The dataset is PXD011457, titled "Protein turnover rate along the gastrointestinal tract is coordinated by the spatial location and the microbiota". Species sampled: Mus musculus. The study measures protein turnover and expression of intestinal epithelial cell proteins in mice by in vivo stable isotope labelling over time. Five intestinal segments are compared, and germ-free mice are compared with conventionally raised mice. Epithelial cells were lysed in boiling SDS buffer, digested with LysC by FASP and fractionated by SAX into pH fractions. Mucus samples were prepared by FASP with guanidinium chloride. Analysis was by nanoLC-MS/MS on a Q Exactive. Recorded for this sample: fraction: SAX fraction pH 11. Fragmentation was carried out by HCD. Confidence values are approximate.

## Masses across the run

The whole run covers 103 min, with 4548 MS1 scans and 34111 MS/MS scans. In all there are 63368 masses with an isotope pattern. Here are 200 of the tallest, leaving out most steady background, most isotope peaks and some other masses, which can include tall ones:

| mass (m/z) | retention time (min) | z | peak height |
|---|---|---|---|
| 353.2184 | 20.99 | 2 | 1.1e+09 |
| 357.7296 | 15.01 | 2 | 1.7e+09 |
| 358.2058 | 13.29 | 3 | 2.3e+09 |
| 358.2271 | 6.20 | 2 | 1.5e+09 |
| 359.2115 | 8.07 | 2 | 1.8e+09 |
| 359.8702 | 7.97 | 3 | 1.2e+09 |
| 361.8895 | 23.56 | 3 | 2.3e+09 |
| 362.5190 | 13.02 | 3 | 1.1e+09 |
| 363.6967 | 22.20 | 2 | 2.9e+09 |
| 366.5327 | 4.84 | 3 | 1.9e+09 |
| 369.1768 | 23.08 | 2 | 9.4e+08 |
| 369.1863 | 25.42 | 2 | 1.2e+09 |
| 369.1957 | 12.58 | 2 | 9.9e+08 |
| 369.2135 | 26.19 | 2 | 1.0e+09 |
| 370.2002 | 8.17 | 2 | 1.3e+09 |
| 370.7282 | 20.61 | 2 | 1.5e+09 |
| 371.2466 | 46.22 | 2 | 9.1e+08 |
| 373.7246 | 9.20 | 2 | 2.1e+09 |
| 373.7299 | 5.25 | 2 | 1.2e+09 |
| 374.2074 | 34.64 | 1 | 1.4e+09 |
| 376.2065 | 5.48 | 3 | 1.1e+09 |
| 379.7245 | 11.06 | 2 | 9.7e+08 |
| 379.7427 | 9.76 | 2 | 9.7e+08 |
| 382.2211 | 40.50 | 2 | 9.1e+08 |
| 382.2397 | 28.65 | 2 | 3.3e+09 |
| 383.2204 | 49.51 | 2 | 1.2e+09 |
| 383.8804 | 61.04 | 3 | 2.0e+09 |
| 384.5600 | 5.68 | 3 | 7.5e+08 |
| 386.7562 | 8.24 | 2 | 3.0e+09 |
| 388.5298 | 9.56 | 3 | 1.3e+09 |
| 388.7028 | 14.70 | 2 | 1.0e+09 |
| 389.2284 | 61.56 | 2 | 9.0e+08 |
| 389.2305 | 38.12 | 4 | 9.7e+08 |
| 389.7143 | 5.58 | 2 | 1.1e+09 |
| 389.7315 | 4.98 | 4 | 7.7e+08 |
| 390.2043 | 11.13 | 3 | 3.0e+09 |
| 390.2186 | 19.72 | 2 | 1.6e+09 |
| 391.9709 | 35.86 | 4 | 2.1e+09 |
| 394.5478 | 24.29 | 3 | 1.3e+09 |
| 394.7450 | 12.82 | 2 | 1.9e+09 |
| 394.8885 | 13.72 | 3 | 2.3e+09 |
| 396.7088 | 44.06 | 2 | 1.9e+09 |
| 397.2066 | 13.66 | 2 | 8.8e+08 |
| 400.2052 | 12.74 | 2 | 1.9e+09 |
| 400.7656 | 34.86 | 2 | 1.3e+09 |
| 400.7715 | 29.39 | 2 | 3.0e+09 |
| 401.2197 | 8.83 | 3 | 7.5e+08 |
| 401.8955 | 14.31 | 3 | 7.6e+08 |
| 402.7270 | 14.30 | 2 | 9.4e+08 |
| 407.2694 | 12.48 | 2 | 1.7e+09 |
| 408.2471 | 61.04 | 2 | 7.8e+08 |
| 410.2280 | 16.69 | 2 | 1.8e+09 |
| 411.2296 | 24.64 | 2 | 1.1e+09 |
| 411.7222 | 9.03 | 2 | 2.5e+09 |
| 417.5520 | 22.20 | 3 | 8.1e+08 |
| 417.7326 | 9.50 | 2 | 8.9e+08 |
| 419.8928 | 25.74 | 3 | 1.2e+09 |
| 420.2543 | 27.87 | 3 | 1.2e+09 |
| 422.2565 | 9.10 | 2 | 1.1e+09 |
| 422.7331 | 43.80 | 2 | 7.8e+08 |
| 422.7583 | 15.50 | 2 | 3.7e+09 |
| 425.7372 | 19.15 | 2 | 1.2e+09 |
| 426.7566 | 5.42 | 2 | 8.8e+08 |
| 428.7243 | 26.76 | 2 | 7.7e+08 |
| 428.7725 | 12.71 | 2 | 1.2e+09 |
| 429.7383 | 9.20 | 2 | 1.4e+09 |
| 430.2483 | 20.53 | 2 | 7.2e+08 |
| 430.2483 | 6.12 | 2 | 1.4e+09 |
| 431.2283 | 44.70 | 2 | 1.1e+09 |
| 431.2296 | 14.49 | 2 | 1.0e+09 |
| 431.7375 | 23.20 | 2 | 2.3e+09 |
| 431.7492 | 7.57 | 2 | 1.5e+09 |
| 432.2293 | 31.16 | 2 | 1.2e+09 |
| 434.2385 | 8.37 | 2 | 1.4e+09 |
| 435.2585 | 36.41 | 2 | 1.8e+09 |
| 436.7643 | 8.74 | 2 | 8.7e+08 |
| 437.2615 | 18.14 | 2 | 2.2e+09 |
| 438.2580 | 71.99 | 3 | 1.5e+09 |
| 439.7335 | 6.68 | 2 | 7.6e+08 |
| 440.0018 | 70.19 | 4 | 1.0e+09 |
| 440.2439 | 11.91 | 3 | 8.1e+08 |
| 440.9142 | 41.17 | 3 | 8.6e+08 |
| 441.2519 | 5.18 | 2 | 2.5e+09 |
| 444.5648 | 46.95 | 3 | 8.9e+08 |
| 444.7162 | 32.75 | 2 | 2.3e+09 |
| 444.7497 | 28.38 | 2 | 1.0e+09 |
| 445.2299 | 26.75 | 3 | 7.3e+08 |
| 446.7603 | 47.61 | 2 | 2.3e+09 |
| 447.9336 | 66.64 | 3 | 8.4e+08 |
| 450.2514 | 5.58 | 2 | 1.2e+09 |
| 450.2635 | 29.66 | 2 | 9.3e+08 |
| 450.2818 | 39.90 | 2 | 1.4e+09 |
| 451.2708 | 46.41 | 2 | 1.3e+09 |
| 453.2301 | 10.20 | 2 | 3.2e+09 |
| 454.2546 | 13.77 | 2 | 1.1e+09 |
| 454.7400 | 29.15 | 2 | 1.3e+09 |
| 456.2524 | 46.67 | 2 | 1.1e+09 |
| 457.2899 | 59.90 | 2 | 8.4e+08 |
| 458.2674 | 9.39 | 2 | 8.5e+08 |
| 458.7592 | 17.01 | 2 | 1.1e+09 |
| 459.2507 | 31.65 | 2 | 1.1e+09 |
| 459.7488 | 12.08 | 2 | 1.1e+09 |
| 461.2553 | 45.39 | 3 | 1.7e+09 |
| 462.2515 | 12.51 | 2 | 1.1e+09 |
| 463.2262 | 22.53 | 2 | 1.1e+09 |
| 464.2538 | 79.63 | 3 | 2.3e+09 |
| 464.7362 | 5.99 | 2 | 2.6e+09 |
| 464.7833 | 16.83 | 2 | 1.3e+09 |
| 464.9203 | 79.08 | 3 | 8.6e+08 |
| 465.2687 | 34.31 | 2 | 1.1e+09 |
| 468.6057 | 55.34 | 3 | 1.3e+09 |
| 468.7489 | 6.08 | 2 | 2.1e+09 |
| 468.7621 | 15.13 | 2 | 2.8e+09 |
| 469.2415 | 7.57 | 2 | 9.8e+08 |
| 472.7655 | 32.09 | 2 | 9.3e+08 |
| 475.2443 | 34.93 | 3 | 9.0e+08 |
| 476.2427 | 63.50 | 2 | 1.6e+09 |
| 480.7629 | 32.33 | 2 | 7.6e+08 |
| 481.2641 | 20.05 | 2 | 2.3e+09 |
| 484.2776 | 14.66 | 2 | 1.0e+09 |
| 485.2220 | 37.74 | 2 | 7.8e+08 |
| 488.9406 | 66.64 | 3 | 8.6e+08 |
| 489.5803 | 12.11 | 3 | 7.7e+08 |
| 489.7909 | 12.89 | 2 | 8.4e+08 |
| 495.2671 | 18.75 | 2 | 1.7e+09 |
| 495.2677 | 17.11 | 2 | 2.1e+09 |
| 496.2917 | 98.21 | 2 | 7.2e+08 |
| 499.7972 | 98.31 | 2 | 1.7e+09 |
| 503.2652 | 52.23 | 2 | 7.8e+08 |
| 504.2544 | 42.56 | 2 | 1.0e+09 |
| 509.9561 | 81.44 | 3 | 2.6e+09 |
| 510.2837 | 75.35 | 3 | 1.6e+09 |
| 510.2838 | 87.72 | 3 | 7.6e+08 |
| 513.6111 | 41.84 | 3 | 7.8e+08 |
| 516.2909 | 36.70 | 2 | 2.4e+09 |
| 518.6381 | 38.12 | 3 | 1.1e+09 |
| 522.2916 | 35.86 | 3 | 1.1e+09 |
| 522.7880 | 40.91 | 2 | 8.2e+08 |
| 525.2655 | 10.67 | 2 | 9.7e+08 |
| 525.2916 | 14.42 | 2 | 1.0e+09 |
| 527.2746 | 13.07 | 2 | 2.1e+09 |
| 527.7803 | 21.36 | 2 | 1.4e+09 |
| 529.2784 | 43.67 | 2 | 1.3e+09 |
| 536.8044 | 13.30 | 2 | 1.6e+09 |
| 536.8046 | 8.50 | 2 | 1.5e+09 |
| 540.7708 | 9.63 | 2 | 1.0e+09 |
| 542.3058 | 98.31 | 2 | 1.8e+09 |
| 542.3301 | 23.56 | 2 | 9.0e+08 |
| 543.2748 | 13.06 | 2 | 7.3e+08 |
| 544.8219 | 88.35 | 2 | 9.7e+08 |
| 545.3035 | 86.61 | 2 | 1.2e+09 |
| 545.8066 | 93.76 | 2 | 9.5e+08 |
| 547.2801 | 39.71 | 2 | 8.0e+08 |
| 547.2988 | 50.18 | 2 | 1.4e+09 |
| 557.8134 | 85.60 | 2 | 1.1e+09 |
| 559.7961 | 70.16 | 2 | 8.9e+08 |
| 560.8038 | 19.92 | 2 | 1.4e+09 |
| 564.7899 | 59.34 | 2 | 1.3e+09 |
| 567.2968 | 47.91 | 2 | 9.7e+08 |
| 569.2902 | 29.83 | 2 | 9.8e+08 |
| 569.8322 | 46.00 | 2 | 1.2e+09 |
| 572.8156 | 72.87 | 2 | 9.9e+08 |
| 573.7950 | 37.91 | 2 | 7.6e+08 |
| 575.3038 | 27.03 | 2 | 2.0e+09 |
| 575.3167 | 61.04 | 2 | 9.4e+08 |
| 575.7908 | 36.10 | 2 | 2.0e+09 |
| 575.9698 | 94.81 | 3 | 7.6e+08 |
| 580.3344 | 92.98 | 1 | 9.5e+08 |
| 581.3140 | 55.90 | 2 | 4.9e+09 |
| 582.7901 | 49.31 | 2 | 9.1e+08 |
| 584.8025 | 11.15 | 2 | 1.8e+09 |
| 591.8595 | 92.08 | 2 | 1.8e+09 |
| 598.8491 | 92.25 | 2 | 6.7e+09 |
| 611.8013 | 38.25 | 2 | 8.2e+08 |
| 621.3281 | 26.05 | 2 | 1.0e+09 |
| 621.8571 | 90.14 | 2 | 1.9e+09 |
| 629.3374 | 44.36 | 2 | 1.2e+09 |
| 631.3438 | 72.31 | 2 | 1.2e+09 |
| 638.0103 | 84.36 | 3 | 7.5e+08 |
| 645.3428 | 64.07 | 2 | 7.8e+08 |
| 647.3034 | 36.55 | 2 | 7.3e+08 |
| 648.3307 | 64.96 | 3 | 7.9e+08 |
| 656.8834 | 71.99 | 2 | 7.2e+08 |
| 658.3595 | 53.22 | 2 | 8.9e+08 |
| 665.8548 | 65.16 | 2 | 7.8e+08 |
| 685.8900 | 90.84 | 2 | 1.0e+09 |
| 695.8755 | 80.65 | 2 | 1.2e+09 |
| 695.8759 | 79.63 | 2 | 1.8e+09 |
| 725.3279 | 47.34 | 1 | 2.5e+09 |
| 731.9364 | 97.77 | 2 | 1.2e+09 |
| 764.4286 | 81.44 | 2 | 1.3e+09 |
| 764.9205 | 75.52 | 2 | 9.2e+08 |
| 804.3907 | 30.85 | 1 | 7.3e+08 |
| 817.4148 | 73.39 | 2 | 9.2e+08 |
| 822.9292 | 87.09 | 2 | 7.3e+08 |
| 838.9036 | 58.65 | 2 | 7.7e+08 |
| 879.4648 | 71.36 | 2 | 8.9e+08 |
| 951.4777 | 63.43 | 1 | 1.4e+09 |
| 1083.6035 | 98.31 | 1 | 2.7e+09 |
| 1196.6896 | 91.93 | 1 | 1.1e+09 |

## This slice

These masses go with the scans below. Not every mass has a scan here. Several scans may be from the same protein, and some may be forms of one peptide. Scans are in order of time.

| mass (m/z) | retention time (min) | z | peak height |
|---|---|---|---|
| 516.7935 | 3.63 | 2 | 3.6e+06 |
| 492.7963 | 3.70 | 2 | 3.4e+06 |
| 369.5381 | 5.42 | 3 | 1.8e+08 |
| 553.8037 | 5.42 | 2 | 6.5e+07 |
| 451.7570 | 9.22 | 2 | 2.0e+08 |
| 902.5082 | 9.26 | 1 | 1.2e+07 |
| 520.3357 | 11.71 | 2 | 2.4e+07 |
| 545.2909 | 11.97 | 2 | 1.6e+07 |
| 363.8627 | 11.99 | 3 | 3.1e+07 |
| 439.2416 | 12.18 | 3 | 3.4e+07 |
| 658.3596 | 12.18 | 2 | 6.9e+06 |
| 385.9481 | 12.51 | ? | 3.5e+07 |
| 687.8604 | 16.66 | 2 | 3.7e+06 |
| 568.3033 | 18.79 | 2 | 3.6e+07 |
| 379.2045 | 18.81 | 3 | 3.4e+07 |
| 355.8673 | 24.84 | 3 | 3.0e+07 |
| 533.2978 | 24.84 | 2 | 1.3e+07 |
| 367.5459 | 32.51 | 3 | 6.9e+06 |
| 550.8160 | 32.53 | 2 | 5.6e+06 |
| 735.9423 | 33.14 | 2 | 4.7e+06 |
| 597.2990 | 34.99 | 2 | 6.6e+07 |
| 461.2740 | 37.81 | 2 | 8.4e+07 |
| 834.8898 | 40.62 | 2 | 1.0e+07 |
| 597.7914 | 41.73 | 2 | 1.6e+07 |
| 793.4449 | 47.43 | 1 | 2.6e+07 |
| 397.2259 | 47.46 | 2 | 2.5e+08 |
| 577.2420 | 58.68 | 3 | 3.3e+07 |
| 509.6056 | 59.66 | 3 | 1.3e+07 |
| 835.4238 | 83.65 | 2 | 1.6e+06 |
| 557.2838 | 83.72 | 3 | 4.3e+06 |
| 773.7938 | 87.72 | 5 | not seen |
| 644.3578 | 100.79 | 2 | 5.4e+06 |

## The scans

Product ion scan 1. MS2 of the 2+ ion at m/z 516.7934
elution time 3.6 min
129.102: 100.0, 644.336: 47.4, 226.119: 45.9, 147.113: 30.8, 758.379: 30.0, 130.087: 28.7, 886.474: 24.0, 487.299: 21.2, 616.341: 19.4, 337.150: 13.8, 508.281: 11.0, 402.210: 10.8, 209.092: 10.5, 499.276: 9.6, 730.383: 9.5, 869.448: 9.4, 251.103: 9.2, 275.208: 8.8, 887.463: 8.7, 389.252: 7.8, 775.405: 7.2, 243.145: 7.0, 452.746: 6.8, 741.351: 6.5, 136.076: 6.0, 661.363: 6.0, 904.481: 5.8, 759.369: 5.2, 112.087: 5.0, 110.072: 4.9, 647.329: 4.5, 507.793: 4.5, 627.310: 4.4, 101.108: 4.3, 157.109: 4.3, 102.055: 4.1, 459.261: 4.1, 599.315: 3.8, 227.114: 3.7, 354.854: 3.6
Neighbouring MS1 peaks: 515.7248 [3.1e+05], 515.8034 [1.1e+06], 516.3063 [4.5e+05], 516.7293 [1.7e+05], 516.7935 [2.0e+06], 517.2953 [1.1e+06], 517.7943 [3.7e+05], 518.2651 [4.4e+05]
Identified fragments: [(101.108, "immonium K"), (102.055, "immonium E"), (112.087, "immonium R-NH3"), (129.102, "y1-H2O"), (130.087, "y1-NH3"), (147.113, "y1"), (227.114, "b2-NH3"), (243.145, "int(NK)"), (275.208, "y2"), (389.252, "y3"), (402.210, "b4"), (507.793, "precursor-H2O 2+"), (508.281, "precursor-NH3 2+"), (616.341, "a6"), (627.310, "b6-NH3"), (644.336, "b6"), (730.383, "a7"), (741.351, "b7-NH3"), (758.379, "b7"), (869.448, "b8-NH3"), (886.474, "b8")]
Candidate sequences:
- RSASLENKK (prob. 99%)

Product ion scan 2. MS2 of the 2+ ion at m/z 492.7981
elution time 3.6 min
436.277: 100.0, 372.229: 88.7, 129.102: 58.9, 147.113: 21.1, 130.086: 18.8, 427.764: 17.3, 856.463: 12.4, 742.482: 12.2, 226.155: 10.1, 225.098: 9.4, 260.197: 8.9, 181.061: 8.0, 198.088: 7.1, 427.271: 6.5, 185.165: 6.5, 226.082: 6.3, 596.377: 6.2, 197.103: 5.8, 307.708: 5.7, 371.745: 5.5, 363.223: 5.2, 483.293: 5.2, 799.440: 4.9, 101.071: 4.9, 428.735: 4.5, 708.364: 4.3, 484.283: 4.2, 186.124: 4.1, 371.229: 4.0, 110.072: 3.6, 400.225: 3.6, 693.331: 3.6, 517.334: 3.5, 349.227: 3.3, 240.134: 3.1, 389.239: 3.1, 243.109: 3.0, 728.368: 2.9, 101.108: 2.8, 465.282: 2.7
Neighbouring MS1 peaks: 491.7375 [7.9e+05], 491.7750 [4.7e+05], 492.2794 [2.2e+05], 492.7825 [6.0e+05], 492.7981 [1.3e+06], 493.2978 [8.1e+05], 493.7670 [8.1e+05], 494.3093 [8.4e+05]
Identified fragments: [(101.071, "a1"), (101.108, "immonium K"), (129.102, "y1-H2O"), (130.086, "y1-NH3"), (147.113, "y1"), (225.098, "b2-H2O"), (226.082, "b2-NH3"), (243.109, "b2"), (260.197, "y2"), (371.229, "y3-H2O"), (371.745, "y6 2+"), (389.239, "y3"), (483.293, "int(PKKE)"), (484.283, "precursor-NH3 2+"), (517.334, "y4"), (596.377, "int(PKKEI)"), (708.364, "b6-NH3"), (742.482, "y6")]
Candidate sequences:
- QNPKKEIK (prob. 99%)

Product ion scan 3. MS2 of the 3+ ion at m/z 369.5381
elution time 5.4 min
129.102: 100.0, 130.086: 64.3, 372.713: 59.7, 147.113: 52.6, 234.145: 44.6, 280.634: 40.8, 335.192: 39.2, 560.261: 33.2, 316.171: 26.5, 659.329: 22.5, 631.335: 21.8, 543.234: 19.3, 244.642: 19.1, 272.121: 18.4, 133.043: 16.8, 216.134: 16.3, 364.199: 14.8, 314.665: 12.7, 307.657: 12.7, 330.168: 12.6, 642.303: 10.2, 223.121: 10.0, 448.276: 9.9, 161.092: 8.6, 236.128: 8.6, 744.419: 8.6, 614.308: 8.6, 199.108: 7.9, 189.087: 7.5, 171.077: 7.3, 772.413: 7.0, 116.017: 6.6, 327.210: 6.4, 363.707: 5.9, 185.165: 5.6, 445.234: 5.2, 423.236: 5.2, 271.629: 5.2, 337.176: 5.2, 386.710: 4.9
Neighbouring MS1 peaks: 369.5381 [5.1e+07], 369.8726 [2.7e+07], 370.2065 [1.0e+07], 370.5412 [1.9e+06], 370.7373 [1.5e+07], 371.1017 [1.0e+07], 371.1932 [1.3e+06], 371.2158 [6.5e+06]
Identified fragments: [(129.102, "y1-H2O"), (130.086, "y1-NH3"), (133.043, "a1"), (147.113, "y1"), (161.092, "int(TS-CO)"), (171.077, "int(TS-H2O)"), (189.087, "int(TS)"), (216.134, "y2-H2O"), (223.121, "b3 2+"), (234.145, "y2"), (271.629, "b4-H2O 2+"), (272.121, "b4-NH3 2+"), (280.634, "b4 2+"), (330.168, "b5 2+"), (335.192, "y3"), (386.710, "b6 2+"), (445.234, "b3"), (448.276, "y4"), (543.234, "b4-NH3"), (560.261, "b4"), (631.335, "a5"), (642.303, "b5-NH3"), (659.329, "b5"), (744.419, "a6"), (772.413, "b6")]
Candidate sequences:
- C[Carbamidomethyl]KRDVITSK (prob. 99%)

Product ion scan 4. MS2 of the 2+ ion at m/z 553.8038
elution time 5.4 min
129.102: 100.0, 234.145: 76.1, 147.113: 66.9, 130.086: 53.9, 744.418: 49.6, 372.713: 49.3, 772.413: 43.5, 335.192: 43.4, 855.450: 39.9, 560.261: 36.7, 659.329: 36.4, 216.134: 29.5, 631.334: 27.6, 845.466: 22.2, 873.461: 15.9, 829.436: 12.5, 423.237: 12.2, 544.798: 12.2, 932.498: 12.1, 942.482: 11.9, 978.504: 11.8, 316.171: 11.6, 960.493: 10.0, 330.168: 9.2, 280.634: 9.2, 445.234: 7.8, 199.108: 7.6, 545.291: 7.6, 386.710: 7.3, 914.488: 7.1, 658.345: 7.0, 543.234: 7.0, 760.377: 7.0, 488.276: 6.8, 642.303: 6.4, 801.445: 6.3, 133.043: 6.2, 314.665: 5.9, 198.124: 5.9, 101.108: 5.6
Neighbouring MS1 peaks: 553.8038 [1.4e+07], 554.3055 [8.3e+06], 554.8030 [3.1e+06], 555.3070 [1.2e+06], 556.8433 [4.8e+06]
Same neutral mass as scan 3, in a different charge state and at about the same time. Recurring here: that scan's b4 2+, b5, b5 2+, b6, b6 2+, y1, y2 and y3.
Identified fragments: [(101.108, "immonium K"), (129.102, "y1-H2O"), (130.086, "y1-NH3"), (133.043, "a1"), (147.113, "y1"), (216.134, "y2-H2O"), (234.145, "y2"), (280.634, "b4 2+"), (330.168, "b5 2+"), (335.192, "y3"), (386.710, "b6 2+"), (445.234, "b3"), (543.234, "b4-NH3"), (544.798, "precursor-H2O 2+"), (545.291, "precursor-NH3 2+"), (560.261, "b4"), (631.334, "a5"), (642.303, "b5-NH3"), (659.329, "b5"), (744.418, "a6"), (772.413, "b6"), (801.445, "y7-NH3"), (845.466, "a7"), (855.450, "b7-H2O"), (873.461, "b7"), (932.498, "a8"), (942.482, "b8-H2O"), (960.493, "b8")]
Candidate sequences:
- C[Carbamidomethyl]KRDVITSK (prob. 99%)

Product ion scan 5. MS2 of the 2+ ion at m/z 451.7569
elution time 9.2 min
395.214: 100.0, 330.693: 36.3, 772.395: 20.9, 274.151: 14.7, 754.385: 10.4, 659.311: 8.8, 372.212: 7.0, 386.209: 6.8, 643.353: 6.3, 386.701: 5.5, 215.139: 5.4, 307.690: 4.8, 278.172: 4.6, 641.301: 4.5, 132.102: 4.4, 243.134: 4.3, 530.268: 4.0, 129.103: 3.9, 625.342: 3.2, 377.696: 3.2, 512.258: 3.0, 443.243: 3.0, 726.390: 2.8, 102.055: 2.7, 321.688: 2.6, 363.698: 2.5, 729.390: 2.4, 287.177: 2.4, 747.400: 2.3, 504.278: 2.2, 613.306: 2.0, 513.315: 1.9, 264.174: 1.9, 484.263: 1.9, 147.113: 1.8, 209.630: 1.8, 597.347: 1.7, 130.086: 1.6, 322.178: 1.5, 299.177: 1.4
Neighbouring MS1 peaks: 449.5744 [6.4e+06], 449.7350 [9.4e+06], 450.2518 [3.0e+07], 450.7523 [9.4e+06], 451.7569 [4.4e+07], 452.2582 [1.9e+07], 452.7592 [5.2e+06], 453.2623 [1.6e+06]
Identified fragments: [(102.055, "immonium E"), (132.102, "y1"), (215.139, "a2"), (243.134, "b2"), (278.172, "b4 2+"), (321.688, "b5 2+"), (322.178, "y5-NH3 2+"), (330.693, "y5 2+"), (377.696, "b6-NH3 2+"), (386.209, "b6 2+"), (386.701, "y6-NH3 2+"), (395.214, "y6 2+"), (443.243, "precursor-NH3 2+"), (504.278, "y4"), (625.342, "b5-NH3"), (643.353, "y5-NH3"), (754.385, "b6-NH3"), (772.395, "y6-NH3")]
Candidate sequences:
- IERRSEL (prob. 99%)

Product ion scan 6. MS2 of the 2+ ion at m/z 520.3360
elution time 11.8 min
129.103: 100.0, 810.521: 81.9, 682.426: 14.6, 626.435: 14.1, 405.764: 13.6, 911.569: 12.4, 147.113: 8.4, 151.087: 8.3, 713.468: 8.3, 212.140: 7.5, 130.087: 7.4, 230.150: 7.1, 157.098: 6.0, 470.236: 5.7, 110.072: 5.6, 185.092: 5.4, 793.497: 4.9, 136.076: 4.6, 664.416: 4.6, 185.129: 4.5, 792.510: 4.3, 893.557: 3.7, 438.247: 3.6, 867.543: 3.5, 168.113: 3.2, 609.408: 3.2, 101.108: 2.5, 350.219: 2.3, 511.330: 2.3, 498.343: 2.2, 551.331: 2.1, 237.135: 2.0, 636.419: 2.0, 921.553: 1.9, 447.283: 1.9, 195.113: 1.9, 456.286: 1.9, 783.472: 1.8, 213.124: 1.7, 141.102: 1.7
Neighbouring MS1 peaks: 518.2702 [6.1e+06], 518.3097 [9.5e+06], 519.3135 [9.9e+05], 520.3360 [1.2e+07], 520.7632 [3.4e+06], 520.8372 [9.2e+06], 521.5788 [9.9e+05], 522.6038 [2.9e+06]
Identified fragments: [(101.108, "a1"), (129.103, "y1-H2O"), (130.087, "y1-NH3"), (147.113, "y1"), (157.098, "int(PS-CO)"), (185.092, "int(PS)"), (212.140, "b2-H2O"), (213.124, "b2-NH3"), (230.150, "b2"), (405.764, "y7 2+"), (438.247, "int(PSPR)"), (447.283, "b8 2+"), (456.286, "y8 2+"), (511.330, "precursor-H2O 2+"), (551.331, "int(PSPRI)"), (609.408, "y5-NH3"), (626.435, "y5"), (664.416, "int(PSPRII)"), (713.468, "y6"), (792.510, "y7-H2O"), (793.497, "y7-NH3"), (810.521, "y7"), (893.557, "b8"), (911.569, "y8")]
Candidate sequences:
- KTPSPRIIK (prob. 99%)

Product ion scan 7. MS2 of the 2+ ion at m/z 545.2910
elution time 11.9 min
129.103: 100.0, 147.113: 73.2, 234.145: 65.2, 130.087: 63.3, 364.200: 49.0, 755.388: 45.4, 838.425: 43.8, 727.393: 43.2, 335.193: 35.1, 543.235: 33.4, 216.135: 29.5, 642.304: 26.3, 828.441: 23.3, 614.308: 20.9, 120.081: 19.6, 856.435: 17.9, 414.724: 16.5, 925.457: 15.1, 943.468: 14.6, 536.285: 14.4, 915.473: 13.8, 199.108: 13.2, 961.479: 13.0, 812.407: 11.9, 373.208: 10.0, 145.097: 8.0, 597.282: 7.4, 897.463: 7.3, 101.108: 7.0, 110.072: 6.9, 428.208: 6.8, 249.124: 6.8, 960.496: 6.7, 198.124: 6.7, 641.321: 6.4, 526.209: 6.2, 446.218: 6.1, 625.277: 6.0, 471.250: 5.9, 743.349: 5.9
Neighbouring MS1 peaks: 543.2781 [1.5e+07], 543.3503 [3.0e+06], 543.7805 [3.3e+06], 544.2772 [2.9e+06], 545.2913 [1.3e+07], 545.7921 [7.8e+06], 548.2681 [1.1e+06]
Relative to scan 3, this peptide measures about 17.03 Da lighter. Recurring here: that scan's y1, y2 and y3. Moved by the same mass: scan 3's b3 to 428.208, b4 to 543.235, b5 to 642.304, b6 to 755.388.
Identified fragments: [(101.108, "immonium K"), (129.103, "y1-H2O"), (130.087, "y1-NH3"), (147.113, "y1"), (216.135, "y2-H2O"), (234.145, "y2"), (335.193, "y3"), (428.208, "b3"), (526.209, "b4-NH3"), (536.285, "precursor-H2O 2+"), (543.235, "b4"), (614.308, "a5"), (625.277, "b5-NH3"), (642.304, "b5"), (727.393, "a6"), (755.388, "b6"), (828.441, "a7"), (838.425, "b7-H2O"), (856.435, "b7"), (915.473, "a8"), (925.457, "b8-H2O"), (943.468, "b8")]
Candidate sequences:
- C[Pyro-carbamidomethyl]KRDVITSK (prob. 70%)

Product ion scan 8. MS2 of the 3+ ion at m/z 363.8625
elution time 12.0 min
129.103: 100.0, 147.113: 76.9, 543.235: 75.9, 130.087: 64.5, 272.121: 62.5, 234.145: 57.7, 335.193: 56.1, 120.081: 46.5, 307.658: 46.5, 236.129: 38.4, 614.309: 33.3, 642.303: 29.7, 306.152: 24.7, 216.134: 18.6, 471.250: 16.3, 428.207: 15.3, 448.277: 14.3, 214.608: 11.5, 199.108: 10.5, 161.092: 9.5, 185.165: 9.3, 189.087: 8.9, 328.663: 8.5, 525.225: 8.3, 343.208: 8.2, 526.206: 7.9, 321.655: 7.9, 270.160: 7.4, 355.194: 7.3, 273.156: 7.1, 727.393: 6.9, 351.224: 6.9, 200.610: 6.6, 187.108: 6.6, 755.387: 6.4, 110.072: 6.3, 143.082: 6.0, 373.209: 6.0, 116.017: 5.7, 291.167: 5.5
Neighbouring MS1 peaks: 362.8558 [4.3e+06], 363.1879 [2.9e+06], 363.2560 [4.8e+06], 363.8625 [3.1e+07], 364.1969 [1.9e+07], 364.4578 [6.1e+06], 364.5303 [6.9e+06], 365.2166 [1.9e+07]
Compared with scan 3, this peptide measures about 17.03 Da lighter. The peaks in common include that scan's y1, y2, y3 and y4. Shifted by that mass, divided by the ion's charge: scan 3's b3 to 428.207, b3 2+ to 214.608, b4 to 543.235, b4 2+ to 272.121, b5 to 642.303.
Identified fragments: [(116.017, "a1"), (129.103, "y1-H2O"), (130.087, "y1-NH3"), (147.113, "y1"), (161.092, "int(TS-CO)"), (189.087, "int(TS)"), (214.608, "b3 2+"), (216.134, "y2-H2O"), (234.145, "y2"), (272.121, "b4 2+"), (321.655, "b5 2+"), (335.193, "y3"), (428.207, "b3"), (448.277, "y4"), (525.225, "b4-H2O"), (526.206, "b4-NH3"), (543.235, "b4"), (614.309, "a5"), (642.303, "b5"), (727.393, "a6"), (755.387, "b6")]
Candidate sequences:
- C[Pyro-carbamidomethyl]KRDVITSK (prob. 70%)

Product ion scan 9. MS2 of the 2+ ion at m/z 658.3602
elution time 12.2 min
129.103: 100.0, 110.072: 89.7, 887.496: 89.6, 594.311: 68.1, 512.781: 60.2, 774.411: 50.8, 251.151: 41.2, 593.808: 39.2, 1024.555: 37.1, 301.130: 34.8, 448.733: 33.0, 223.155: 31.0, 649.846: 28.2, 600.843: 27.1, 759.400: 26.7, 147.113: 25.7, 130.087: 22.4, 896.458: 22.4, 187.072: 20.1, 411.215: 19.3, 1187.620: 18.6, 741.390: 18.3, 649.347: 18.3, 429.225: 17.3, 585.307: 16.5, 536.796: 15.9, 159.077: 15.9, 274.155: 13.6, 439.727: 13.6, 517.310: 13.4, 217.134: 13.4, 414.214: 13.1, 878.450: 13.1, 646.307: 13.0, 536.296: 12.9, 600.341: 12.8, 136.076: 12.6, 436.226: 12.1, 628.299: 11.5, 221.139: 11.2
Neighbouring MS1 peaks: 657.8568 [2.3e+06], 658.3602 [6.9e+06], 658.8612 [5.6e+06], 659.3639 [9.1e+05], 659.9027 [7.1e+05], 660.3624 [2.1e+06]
Identified fragments: [(110.072, "immonium H"), (129.103, "y1-H2O"), (130.087, "y1-NH3"), (136.076, "immonium Y"), (147.113, "y1"), (223.155, "int(HL-CO)"), (251.151, "int(HL)"), (274.155, "b2-H2O"), (301.130, "int(YH)"), (411.215, "b3-H2O"), (414.214, "int(YHL)"), (429.225, "b3"), (512.781, "y8 2+"), (517.310, "y4"), (585.307, "b9 2+"), (594.311, "y9 2+"), (649.846, "precursor-NH3 2+"), (774.411, "y6"), (887.496, "y7"), (1024.555, "y8"), (1187.620, "y9")]
Candidate sequences:
- KYHLQERVDK (prob. 99%)

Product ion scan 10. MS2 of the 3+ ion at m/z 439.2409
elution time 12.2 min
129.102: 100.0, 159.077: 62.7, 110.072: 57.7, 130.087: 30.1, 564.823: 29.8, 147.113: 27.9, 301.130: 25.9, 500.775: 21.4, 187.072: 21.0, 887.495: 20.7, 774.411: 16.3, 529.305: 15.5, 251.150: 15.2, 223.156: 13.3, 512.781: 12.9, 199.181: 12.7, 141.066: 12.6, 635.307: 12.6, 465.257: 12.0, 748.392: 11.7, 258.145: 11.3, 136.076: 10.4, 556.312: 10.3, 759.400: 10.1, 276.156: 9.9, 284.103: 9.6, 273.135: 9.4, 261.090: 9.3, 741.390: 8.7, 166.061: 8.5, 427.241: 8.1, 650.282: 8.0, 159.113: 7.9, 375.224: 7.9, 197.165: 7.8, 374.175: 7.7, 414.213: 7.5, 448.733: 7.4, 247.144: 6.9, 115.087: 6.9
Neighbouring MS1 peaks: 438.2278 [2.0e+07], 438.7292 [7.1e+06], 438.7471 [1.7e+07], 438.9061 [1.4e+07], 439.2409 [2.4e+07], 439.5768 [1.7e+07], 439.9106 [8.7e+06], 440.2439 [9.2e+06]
The same neutral mass as scan 9, at another charge and at about the same time. The peaks in common include scan 9's y1, y6, y7 and y8 2+.
Identified fragments: [(110.072, "immonium H"), (129.102, "y1-H2O"), (130.087, "y1-NH3"), (136.076, "immonium Y"), (147.113, "y1"), (414.213, "int(YHL)"), (512.781, "y8 2+"), (774.411, "y6"), (887.495, "y7")]
Candidate sequences:
- KYHLQERVDK (prob. 90%)

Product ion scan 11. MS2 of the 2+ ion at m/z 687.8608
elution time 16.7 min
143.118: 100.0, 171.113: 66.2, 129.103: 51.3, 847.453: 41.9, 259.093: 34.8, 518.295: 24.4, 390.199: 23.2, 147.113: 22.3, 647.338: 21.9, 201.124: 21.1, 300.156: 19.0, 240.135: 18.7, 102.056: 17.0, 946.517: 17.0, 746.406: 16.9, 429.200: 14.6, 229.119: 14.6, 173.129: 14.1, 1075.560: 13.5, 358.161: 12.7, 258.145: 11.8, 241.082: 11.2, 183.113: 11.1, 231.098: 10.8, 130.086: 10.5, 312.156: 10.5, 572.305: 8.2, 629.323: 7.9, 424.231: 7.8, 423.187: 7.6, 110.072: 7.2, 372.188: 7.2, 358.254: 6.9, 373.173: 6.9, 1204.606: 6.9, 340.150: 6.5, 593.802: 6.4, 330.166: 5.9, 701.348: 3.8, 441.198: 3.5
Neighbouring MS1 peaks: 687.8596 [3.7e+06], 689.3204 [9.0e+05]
Identified fragments: [(102.056, "immonium E"), (129.103, "y1-H2O"), (130.086, "y1-NH3"), (143.118, "a2"), (147.113, "y1"), (171.113, "b2"), (173.129, "int(VT-CO)"), (183.113, "int(VT-H2O)"), (201.124, "int(VT)"), (229.119, "int(VE)"), (231.098, "int(EE-CO)"), (241.082, "int(EE-H2O)"), (258.145, "y2-H2O"), (259.093, "int(EE)"), (300.156, "b3"), (312.156, "int(EVT-H2O)"), (330.166, "int(EVT)"), (340.150, "int(VEE-H2O)"), (358.161, "int(VEE)"), (372.188, "y3-H2O"), (373.173, "y3-NH3"), (390.199, "y3"), (424.231, "y7 2+"), (429.200, "b4"), (518.295, "y4"), (593.802, "y10-H2O 2+"), (647.338, "y5"), (746.406, "y6"), (847.453, "y7"), (946.517, "y8"), (1075.560, "y9"), (1204.606, "y10")]
Candidate sequences:
- AVEEVTVEKNEK (prob. 99%)

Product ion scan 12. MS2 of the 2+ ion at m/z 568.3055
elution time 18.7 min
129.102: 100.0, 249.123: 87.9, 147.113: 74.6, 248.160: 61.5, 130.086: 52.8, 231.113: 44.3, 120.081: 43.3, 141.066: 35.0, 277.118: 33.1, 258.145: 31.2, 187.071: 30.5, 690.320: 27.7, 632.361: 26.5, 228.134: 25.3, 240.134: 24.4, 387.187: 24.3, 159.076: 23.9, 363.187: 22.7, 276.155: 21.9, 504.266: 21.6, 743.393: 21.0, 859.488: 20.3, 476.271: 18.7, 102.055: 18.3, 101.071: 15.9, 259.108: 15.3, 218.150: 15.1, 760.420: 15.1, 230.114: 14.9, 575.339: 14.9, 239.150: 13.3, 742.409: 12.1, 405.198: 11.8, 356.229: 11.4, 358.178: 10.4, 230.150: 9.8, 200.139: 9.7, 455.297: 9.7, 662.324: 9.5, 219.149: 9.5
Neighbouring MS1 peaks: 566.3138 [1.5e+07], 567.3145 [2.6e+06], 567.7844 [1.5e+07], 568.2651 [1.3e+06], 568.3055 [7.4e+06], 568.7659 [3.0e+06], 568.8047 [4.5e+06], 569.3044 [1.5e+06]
Identified fragments: [(101.071, "immonium Q"), (102.055, "a1"), (120.081, "immonium F"), (129.102, "y1-H2O"), (130.086, "y1-NH3"), (147.113, "y1"), (200.139, "int(VQ-CO)"), (228.134, "int(VQ)"), (249.123, "a2"), (258.145, "y2-H2O"), (259.108, "b2-H2O"), (276.155, "y2"), (277.118, "b2"), (356.229, "int(VQK)"), (358.178, "b3-H2O"), (387.187, "y3-H2O"), (405.198, "y3"), (455.297, "int(VQKV)"), (504.266, "y4"), (632.361, "y5"), (742.409, "y6-H2O"), (743.393, "y6-NH3"), (760.420, "y6"), (859.488, "y7")]
Candidate sequences:
- EFVQKVEEK (prob. 99%)

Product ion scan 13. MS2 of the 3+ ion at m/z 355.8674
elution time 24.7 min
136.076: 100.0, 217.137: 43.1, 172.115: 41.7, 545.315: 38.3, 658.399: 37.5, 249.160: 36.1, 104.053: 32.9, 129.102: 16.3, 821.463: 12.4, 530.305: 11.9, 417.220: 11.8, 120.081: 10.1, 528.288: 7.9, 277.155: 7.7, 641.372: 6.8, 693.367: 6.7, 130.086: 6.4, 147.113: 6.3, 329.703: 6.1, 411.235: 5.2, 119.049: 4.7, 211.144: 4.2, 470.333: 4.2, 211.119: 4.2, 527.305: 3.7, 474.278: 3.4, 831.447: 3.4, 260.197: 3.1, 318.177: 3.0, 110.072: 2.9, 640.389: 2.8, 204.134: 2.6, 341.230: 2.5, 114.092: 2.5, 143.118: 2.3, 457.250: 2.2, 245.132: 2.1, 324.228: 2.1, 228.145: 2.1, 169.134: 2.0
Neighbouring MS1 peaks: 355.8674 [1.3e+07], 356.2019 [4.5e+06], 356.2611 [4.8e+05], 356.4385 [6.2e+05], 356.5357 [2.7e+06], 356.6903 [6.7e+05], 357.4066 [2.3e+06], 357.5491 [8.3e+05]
Identified fragments: [(104.053, "immonium M"), (129.102, "y1-H2O"), (130.086, "y1-NH3"), (136.076, "immonium Y"), (147.113, "y1"), (204.134, "y2"), (217.137, "a2"), (228.145, "int(AR)"), (245.132, "b2"), (249.160, "int(IY-CO)"), (277.155, "int(IY)"), (318.177, "y3"), (329.703, "y6 2+"), (341.230, "int(LAR)"), (411.235, "y7 2+"), (457.250, "y4-NH3"), (474.278, "y4"), (528.288, "y5-NH3"), (545.315, "y5"), (641.372, "y6-NH3"), (658.399, "y6"), (821.463, "y7")]
Candidate sequences:
- MIYLARNGK (prob. 99%)

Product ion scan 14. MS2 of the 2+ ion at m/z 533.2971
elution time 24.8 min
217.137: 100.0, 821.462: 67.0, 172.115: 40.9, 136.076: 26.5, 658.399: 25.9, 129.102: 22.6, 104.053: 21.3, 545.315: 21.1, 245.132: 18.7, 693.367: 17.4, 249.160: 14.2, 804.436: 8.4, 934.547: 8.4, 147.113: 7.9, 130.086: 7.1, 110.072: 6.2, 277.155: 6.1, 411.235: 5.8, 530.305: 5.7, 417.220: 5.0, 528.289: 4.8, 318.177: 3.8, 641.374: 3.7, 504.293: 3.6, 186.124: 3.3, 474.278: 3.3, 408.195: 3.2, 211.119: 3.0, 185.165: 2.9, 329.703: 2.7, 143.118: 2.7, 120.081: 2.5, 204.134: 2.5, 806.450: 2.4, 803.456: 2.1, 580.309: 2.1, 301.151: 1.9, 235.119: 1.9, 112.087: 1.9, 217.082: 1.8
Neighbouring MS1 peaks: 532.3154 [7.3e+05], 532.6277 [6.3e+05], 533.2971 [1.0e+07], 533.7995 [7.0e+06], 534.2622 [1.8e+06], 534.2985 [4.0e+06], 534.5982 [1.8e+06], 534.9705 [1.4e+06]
The same neutral mass as scan 13, in a different charge state and at about the same time. Recurring here: that scan's y2, y3, y4, y5, y6, y6 2+, y7 and y7 2+.
Identified fragments: [(104.053, "immonium M"), (112.087, "immonium R-NH3"), (129.102, "y1-H2O"), (130.086, "y1-NH3"), (136.076, "immonium Y"), (147.113, "y1"), (186.124, "y2-H2O"), (204.134, "y2"), (217.137, "a2"), (245.132, "b2"), (249.160, "int(IY-CO)"), (277.155, "int(IY)"), (301.151, "y3-NH3"), (318.177, "y3"), (329.703, "y6 2+"), (408.195, "b3"), (411.235, "y7 2+"), (474.278, "y4"), (504.293, "int(YLAR)"), (528.289, "y5-NH3"), (545.315, "y5"), (641.374, "y6-NH3"), (658.399, "y6"), (804.436, "y7-NH3"), (821.462, "y7"), (934.547, "y8")]
Candidate sequences:
- MIYLARNGK (prob. 99%)

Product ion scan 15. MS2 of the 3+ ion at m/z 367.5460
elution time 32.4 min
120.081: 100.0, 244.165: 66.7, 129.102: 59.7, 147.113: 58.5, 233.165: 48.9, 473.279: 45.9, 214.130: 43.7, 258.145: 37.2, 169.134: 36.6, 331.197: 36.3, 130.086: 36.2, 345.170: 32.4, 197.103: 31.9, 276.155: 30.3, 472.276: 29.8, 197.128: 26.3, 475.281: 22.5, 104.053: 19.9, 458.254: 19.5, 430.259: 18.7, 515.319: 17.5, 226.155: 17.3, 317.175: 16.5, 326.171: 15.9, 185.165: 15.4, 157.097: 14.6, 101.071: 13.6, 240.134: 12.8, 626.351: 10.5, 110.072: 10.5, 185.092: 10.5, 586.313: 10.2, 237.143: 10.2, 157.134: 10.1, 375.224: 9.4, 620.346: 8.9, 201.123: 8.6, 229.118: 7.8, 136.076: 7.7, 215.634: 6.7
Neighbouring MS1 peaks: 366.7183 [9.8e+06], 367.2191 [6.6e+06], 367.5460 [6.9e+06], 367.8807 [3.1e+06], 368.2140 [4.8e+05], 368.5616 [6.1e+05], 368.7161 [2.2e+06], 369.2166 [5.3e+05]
Identified fragments: [(101.071, "immonium Q"), (104.053, "immonium M"), (129.102, "y1-H2O"), (130.086, "y1-NH3"), (147.113, "y1"), (157.097, "y3-H2O 2+"), (185.092, "int(SP)"), (197.103, "b2-NH3"), (201.123, "int(IS)"), (214.130, "b2"), (226.155, "y2-H2O"), (244.165, "y2"), (317.175, "a3"), (331.197, "y3"), (345.170, "b3"), (430.259, "a4"), (458.254, "b4"), (515.319, "y5"), (586.313, "b5"), (626.351, "y6-NH3")]
Candidate sequences:
- GRMLQAISPK (prob. 99%)

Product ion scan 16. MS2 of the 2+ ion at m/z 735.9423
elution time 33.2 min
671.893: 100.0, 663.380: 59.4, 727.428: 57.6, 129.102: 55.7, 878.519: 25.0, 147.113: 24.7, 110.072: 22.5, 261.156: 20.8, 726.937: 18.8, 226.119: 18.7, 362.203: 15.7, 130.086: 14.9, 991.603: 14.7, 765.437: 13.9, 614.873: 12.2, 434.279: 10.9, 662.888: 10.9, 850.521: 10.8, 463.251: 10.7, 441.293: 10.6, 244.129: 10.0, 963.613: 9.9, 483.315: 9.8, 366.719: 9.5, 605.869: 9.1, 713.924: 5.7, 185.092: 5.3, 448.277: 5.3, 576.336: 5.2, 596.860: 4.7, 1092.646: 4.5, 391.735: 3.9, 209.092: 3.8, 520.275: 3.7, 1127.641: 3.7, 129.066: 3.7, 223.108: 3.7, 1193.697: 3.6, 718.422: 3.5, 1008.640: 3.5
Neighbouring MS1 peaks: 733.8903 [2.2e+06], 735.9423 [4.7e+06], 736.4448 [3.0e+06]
Identified fragments: [(129.102, "y1-H2O"), (130.086, "y1-NH3"), (147.113, "y1"), (244.129, "y2-NH3"), (261.156, "y2"), (362.203, "y3"), (391.735, "b7 2+"), (448.277, "b8 2+"), (463.251, "y4"), (483.315, "b4"), (576.336, "y5"), (596.860, "b11-H2O 2+"), (605.869, "b11 2+"), (662.888, "b12 2+"), (726.937, "precursor-H2O 2+"), (727.428, "precursor-NH3 2+"), (765.437, "b7-NH3"), (878.519, "b8-NH3"), (991.603, "b9-NH3"), (1008.640, "b9"), (1092.646, "b10-NH3"), (1127.641, "y10-NH3"), (1193.697, "b11-NH3")]
Candidate sequences:
- VARREIGILTTNK (prob. 99%)

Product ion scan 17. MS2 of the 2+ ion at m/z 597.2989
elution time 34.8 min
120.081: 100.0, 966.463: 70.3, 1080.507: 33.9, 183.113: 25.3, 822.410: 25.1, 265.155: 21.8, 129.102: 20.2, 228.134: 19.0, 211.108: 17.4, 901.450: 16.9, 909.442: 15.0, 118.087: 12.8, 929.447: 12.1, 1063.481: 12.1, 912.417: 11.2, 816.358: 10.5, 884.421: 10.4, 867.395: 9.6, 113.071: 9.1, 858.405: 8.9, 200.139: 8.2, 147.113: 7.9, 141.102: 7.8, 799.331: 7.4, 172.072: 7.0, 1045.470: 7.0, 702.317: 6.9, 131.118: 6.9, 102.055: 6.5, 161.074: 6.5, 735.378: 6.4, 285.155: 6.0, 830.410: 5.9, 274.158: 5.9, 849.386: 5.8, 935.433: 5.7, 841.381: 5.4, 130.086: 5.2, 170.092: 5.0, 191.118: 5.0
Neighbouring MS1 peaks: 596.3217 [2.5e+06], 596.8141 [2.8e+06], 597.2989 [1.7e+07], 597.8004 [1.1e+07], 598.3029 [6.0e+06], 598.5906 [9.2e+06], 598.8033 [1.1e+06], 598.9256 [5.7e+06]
Identified fragments: [(102.055, "immonium E"), (118.087, "y1"), (120.081, "immonium F"), (172.072, "int(NG)"), (200.139, "a2"), (211.108, "b2-NH3"), (228.134, "b2"), (265.155, "y2"), (285.155, "b3"), (735.378, "y6"), (822.410, "y7"), (830.410, "a8"), (841.381, "b8-NH3"), (858.405, "b8"), (901.450, "a9"), (909.442, "y8"), (912.417, "b9-NH3"), (929.447, "b9"), (966.463, "y9"), (1063.481, "y10-NH3"), (1080.507, "y10")]
Candidate sequences:
- INGSSNREAFV (prob. 99%)

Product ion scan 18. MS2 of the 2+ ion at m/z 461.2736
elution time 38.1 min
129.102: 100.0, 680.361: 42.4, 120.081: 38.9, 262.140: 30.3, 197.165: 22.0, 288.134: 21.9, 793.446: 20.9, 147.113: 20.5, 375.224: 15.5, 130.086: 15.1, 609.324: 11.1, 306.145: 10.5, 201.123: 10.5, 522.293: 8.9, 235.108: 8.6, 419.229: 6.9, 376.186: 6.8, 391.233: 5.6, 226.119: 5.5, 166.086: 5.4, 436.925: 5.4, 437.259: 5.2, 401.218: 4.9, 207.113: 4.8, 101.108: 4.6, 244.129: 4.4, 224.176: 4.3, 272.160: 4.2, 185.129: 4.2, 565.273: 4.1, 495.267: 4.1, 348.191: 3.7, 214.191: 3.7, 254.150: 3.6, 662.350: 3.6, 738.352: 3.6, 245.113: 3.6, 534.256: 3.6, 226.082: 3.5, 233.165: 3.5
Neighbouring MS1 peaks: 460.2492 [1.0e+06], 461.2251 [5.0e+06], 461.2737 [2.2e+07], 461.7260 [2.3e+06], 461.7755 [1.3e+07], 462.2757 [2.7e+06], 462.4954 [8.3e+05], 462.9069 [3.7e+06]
Identified fragments: [(101.108, "a1"), (120.081, "immonium F"), (129.102, "y1-H2O"), (130.086, "y1-NH3"), (147.113, "y1"), (185.129, "int(IA)"), (207.113, "int(SF-CO)"), (214.191, "a2"), (224.176, "b2-H2O"), (235.108, "int(SF)"), (244.129, "y2-H2O"), (245.113, "y2-NH3"), (254.150, "int(IAS-H2O)"), (262.140, "y2"), (272.160, "int(IAS)"), (288.134, "int(ASF-H2O)"), (306.145, "int(ASF)"), (348.191, "int(SFL)"), (375.224, "y3"), (376.186, "int(FLD)"), (419.229, "int(IASF)"), (522.293, "y4"), (609.324, "y5"), (662.350, "y6-H2O"), (680.361, "y6"), (793.446, "y7")]
Candidate sequences:
- KIASFLDK (prob. 99%)

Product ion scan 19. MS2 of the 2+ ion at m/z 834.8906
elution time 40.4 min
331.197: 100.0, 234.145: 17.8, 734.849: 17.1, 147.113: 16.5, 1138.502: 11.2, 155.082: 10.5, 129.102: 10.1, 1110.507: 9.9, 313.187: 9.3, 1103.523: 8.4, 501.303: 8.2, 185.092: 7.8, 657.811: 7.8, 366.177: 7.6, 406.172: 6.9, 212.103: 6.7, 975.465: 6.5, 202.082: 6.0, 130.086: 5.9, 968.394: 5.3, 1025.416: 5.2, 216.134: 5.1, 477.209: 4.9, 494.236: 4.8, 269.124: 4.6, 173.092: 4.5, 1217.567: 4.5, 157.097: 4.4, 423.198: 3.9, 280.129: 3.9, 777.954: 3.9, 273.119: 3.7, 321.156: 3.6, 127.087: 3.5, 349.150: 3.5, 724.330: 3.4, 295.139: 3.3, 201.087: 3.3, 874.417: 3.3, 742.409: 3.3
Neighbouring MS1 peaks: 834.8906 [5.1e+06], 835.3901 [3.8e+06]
Identified fragments: [(127.087, "int(PG-CO)"), (129.102, "y1-H2O"), (130.086, "y1-NH3"), (147.113, "y1"), (155.082, "int(PG)"), (157.097, "int(PS-CO)"), (173.092, "a2"), (185.092, "int(PS)"), (201.087, "b2"), (212.103, "int(PN)"), (216.134, "y2-H2O"), (234.145, "y2"), (269.124, "int(GPN)"), (280.129, "b3-H2O"), (313.187, "y3-H2O"), (331.197, "y3"), (366.177, "int(PGPN)"), (423.198, "int(PGPNG)"), (494.236, "int(PGPNGA)"), (501.303, "y5"), (657.811, "y13 2+"), (734.849, "y15 2+"), (874.417, "y8"), (975.465, "y9"), (1103.523, "y11"), (1217.567, "y12")]
Candidate sequences:
- EAPGPNGATEEDGIPSK (prob. 99%)

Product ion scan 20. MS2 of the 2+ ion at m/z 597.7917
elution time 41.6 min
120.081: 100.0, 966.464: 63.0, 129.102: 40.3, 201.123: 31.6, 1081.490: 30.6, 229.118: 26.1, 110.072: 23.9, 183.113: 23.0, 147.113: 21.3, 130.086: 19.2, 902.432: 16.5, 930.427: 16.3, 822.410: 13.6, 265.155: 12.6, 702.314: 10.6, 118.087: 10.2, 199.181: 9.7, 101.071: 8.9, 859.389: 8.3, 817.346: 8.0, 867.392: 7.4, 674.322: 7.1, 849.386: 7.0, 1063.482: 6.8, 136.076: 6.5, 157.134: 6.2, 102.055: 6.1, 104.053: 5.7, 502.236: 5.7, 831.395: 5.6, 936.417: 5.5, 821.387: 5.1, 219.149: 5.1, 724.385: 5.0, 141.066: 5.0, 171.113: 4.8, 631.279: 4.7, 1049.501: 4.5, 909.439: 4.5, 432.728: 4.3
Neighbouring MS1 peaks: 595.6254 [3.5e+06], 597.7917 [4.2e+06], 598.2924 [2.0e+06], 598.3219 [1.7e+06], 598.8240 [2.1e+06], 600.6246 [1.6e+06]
Compared with scan 17, the neutral mass is about 0.99 Da heavier. The peaks in common include that scan's y1, y2, y7, y8 and y9. Shifted by that mass: that scan's b2 to 229.118, b8 to 859.389, b9 to 930.427, y10 to 1081.490.
Identified fragments: [(102.055, "immonium E"), (118.087, "y1"), (120.081, "immonium F"), (201.123, "a2"), (229.118, "b2"), (265.155, "y2"), (822.410, "y7"), (831.395, "a8"), (859.389, "b8"), (902.432, "a9"), (909.439, "y8"), (930.427, "b9"), (966.464, "y9"), (1063.482, "y10-H2O"), (1081.490, "y10")]
Candidate sequences:
- IN[Deamidated]GSSNREAFV (prob. 99%)

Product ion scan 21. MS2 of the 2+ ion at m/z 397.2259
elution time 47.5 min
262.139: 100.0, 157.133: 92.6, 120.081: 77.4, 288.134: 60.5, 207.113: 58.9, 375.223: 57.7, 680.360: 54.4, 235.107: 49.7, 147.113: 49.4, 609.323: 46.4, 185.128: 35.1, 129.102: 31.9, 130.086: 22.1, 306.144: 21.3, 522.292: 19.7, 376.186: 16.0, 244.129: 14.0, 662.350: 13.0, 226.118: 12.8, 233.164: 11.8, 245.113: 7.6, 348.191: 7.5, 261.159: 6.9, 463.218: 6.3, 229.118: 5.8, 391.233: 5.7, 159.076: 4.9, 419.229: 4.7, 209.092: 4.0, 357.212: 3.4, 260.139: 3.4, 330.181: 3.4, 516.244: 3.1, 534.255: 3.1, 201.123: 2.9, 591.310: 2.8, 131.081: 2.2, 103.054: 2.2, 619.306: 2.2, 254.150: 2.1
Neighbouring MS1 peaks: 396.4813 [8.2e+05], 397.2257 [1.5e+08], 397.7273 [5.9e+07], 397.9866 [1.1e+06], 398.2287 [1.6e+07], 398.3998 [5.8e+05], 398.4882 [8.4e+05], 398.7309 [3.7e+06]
Against scan 18, the neutral mass is about 128.10 Da lighter. Shared peaks include that scan's y1, y2, y3, y4, y5 and y6.
Identified fragments: [(120.081, "immonium F"), (129.102, "y1-H2O"), (130.086, "y1-NH3"), (131.081, "int(AS-CO)"), (147.113, "y1"), (157.133, "a2"), (159.076, "int(AS)"), (185.128, "b2"), (201.123, "int(LD-CO)"), (207.113, "int(SF-CO)"), (229.118, "int(LD)"), (233.164, "int(FL-CO)"), (235.107, "int(SF)"), (244.129, "y2-H2O"), (245.113, "y2-NH3"), (254.150, "b3-H2O"), (261.159, "int(FL)"), (262.139, "y2"), (288.134, "int(ASF-H2O)"), (306.144, "int(ASF)"), (330.181, "int(SFL-H2O)"), (348.191, "int(SFL)"), (357.212, "y3-H2O"), (375.223, "y3"), (376.186, "int(FLD)"), (391.233, "a4"), (419.229, "b4"), (463.218, "int(SFLD)"), (522.292, "y4"), (591.310, "y5-H2O"), (609.323, "y5"), (662.350, "y6-H2O"), (680.360, "y6")]
Candidate sequences:
- IASFLDK (prob. 99%)

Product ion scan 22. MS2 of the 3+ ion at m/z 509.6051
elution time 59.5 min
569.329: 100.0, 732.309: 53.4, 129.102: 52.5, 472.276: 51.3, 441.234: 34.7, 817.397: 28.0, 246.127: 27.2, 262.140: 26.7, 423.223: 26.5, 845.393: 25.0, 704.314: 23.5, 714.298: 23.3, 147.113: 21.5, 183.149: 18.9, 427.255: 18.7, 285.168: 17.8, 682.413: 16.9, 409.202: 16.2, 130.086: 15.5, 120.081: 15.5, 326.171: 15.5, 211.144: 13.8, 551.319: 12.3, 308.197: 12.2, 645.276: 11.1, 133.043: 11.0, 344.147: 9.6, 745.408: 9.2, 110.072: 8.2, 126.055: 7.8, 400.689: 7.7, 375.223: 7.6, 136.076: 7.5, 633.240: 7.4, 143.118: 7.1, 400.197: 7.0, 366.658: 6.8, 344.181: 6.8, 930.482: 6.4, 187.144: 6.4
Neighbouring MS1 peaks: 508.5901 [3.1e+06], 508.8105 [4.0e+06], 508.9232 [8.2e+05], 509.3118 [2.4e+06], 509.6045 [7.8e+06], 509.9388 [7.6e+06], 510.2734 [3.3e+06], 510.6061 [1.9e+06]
Identified fragments: [(129.102, "y1-H2O"), (130.086, "y1-NH3"), (133.043, "immonium C(cam)"), (147.113, "y1"), (183.149, "int(LP-CO)"), (211.144, "int(LP)"), (262.140, "y2"), (285.168, "y5 2+"), (308.197, "int(LPP)"), (326.171, "int(PLD)"), (366.658, "b6 2+"), (375.223, "y3"), (423.223, "int(PPLD)"), (472.276, "y4"), (551.319, "y5-H2O"), (569.329, "y5"), (645.276, "b5"), (682.413, "y6"), (704.314, "a6"), (714.298, "b6-H2O"), (732.309, "b6"), (817.397, "a7"), (845.393, "b7")]
Candidate sequences:
- VC[Carbamidomethyl]RDNSILPPLDK (prob. 99%)

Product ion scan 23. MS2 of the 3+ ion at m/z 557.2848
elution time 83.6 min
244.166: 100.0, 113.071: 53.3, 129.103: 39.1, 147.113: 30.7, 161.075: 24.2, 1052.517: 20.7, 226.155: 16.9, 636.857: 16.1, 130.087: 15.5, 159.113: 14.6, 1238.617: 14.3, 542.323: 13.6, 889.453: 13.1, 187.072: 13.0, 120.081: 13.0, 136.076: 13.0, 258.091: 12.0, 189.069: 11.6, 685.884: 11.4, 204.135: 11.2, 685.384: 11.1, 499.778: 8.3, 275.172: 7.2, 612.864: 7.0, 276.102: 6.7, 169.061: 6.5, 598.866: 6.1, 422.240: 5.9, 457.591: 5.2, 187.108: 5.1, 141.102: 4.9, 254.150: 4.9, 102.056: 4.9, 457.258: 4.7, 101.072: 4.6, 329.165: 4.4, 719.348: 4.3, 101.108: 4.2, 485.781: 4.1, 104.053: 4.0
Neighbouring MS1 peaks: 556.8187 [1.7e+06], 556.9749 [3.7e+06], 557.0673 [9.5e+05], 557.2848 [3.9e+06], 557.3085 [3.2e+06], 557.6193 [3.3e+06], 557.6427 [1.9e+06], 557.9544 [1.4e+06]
Identified fragments: [(101.072, "immonium Q"), (101.108, "immonium K"), (104.053, "immonium M"), (129.103, "y1-H2O"), (130.087, "y1-NH3"), (136.076, "immonium Y"), (147.113, "y1"), (161.075, "a2"), (189.069, "b2"), (226.155, "y2-H2O"), (244.166, "y2"), (258.091, "b3-H2O"), (276.102, "b3")]
Candidate sequences:
- GMSVYGLGRQVYDPK (prob. 90%)

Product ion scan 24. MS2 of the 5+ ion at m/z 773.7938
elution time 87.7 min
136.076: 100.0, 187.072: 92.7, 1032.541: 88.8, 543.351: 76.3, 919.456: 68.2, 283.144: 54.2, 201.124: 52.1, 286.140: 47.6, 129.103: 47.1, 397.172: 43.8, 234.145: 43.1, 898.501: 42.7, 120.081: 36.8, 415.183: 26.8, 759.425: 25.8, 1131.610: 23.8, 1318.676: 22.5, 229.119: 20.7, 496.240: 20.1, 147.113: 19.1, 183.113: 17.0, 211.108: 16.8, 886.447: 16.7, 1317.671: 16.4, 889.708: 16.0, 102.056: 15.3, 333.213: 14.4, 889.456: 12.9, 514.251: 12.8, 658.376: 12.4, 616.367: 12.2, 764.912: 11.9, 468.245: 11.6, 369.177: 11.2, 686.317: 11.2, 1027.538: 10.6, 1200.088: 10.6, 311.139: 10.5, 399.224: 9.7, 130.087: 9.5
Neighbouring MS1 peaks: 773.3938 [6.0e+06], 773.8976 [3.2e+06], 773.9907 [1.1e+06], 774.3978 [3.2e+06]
Identified fragments: [(102.056, "immonium E"), (120.081, "immonium F"), (129.103, "y1-H2O"), (130.087, "y1-NH3"), (136.076, "immonium Y"), (147.113, "y1"), (201.124, "y4-NH3 2+"), (283.144, "a2"), (311.139, "b2"), (616.367, "y6"), (898.501, "y9"), (1027.538, "y10")]
Candidate sequences:
- YFSNRPGPTPGC[Carbamidomethyl]QLPRPNC[Carbamidomethyl]PVEALKEPANPTVATK at M+1 (prob. 55%)

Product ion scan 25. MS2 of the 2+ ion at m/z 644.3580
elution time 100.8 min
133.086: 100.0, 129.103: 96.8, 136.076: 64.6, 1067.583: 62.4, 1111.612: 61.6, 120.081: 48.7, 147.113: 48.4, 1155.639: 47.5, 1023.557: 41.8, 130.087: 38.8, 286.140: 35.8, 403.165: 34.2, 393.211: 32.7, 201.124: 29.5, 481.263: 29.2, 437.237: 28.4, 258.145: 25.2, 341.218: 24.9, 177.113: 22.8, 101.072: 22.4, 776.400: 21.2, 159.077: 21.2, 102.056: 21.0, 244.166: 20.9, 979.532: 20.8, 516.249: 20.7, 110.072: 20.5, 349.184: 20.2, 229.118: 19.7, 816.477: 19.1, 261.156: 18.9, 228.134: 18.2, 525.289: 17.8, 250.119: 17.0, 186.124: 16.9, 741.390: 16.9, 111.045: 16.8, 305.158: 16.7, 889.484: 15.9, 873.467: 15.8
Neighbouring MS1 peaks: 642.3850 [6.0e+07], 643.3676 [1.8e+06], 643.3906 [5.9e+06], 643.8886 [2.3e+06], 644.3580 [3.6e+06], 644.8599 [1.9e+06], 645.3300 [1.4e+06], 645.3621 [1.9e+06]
Identified fragments: [(102.056, "immonium E"), (129.103, "y1-H2O"), (130.087, "y1-NH3"), (147.113, "y1"), (258.145, "a3"), (261.156, "y2"), (286.140, "b3"), (776.400, "y6"), (889.484, "y7"), (1155.639, "y10-NH3")]
Candidate sequences:
- DGIILC[Carbamidomethyl]ELINK (prob. 90%)

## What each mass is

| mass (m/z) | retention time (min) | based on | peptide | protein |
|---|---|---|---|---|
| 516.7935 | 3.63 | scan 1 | RSASLENKK | Tjp1 |
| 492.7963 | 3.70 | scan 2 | QNPKKEIK | Sult1b1 |
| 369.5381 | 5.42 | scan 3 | C[Carbamidomethyl]KRDVITSK | Sult1b1 |
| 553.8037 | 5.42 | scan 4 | C[Carbamidomethyl]KRDVITSK | Sult1b1 |
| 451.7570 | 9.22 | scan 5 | IERRSEL | Fkbp2 |
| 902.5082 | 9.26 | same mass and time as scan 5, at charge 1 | IERRSEL | Fkbp2 |
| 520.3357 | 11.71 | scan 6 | KTPSPRIIK | Sult1b1 |
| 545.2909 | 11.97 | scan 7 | C[Pyro-carbamidomethyl]KRDVITSK (uncertain) | Sult1b1, if the peptide is right |
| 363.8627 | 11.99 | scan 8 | C[Pyro-carbamidomethyl]KRDVITSK (uncertain) | Sult1b1, if the peptide is right |
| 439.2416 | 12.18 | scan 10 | KYHLQERVDK | Pcyt1a |
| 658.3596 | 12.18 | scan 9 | KYHLQERVDK | Pcyt1a |
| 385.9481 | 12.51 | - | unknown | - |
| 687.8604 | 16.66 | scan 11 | AVEEVTVEKNEK | Tjp1 |
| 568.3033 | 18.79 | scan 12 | EFVQKVEEK | Pcyt1a |
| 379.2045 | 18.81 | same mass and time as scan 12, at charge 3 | EFVQKVEEK | Pcyt1a |
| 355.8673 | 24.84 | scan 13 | MIYLARNGK | Sult1b1 |
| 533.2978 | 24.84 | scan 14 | MIYLARNGK | Sult1b1 |
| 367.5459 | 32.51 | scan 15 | GRMLQAISPK | Pcyt1a |
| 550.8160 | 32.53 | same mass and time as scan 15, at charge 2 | GRMLQAISPK | Pcyt1a |
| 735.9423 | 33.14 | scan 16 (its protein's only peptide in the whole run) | VARREIGILTTNK | Abi1 (or a close relative) (rests on one peptide) |
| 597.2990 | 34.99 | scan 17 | INGSSNREAFV | Slc43a2 |
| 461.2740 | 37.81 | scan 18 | KIASFLDK | Sult1b1 |
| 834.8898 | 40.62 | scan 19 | EAPGPNGATEEDGIPSK | Pcyt1a |
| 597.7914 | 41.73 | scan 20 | IN[Deamidated]GSSNREAFV | Slc43a2 |
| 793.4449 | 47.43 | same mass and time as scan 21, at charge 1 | IASFLDK | Sult1b1 |
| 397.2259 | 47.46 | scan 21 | IASFLDK | Sult1b1 |
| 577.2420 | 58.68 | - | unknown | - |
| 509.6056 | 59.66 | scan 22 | VC[Carbamidomethyl]RDNSILPPLDK | Tjp1 |
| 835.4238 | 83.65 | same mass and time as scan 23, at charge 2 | GMSVYGLGRQVYDPK | Cnn3 |
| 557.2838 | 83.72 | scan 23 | GMSVYGLGRQVYDPK | Cnn3 |
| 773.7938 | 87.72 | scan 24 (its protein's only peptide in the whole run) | YFSNRPGPTPGC[Carbamidomethyl]QLPRPNC[Carbamidomethyl]PVEALKEPANPTVATK at M+1 (uncertain) | Cdk7, if the peptide is right (rests on one peptide) |
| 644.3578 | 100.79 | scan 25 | DGIILC[Carbamidomethyl]ELINK | Cnn3 |

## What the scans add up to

- Scans 1, 11 and 22: 3 peptides of Tight junction protein 1 (Tjp1, P39447). These scans cover residues 366-377, 1274-1282 and 1672-1684 of its 1745 residues.
- Scans 2, 3, 4, 6, 13, 14, 18 and 21: 6 peptides of Sulfotransferase 1B1 (Sult1b1, Q9QWG7). These scans cover residues 70-78, 99-107, 126-134 and 199-214 of its 299 residues. Scans 7 and 8 may belong here too.
- Scans 9, 10, 12, 15 and 19: 4 peptides of Choline-phosphate cytidylyltransferase A (Pcyt1a, P49586). These scans cover residues 17-33, 239-248, 262-270 and 308-317 of its 367 residues.
- Scans 23 and 25: 2 peptides of Calponin-3 (Cnn3, Q9DAW9). These scans cover residues 54-64 and 257-271 of its 330 residues.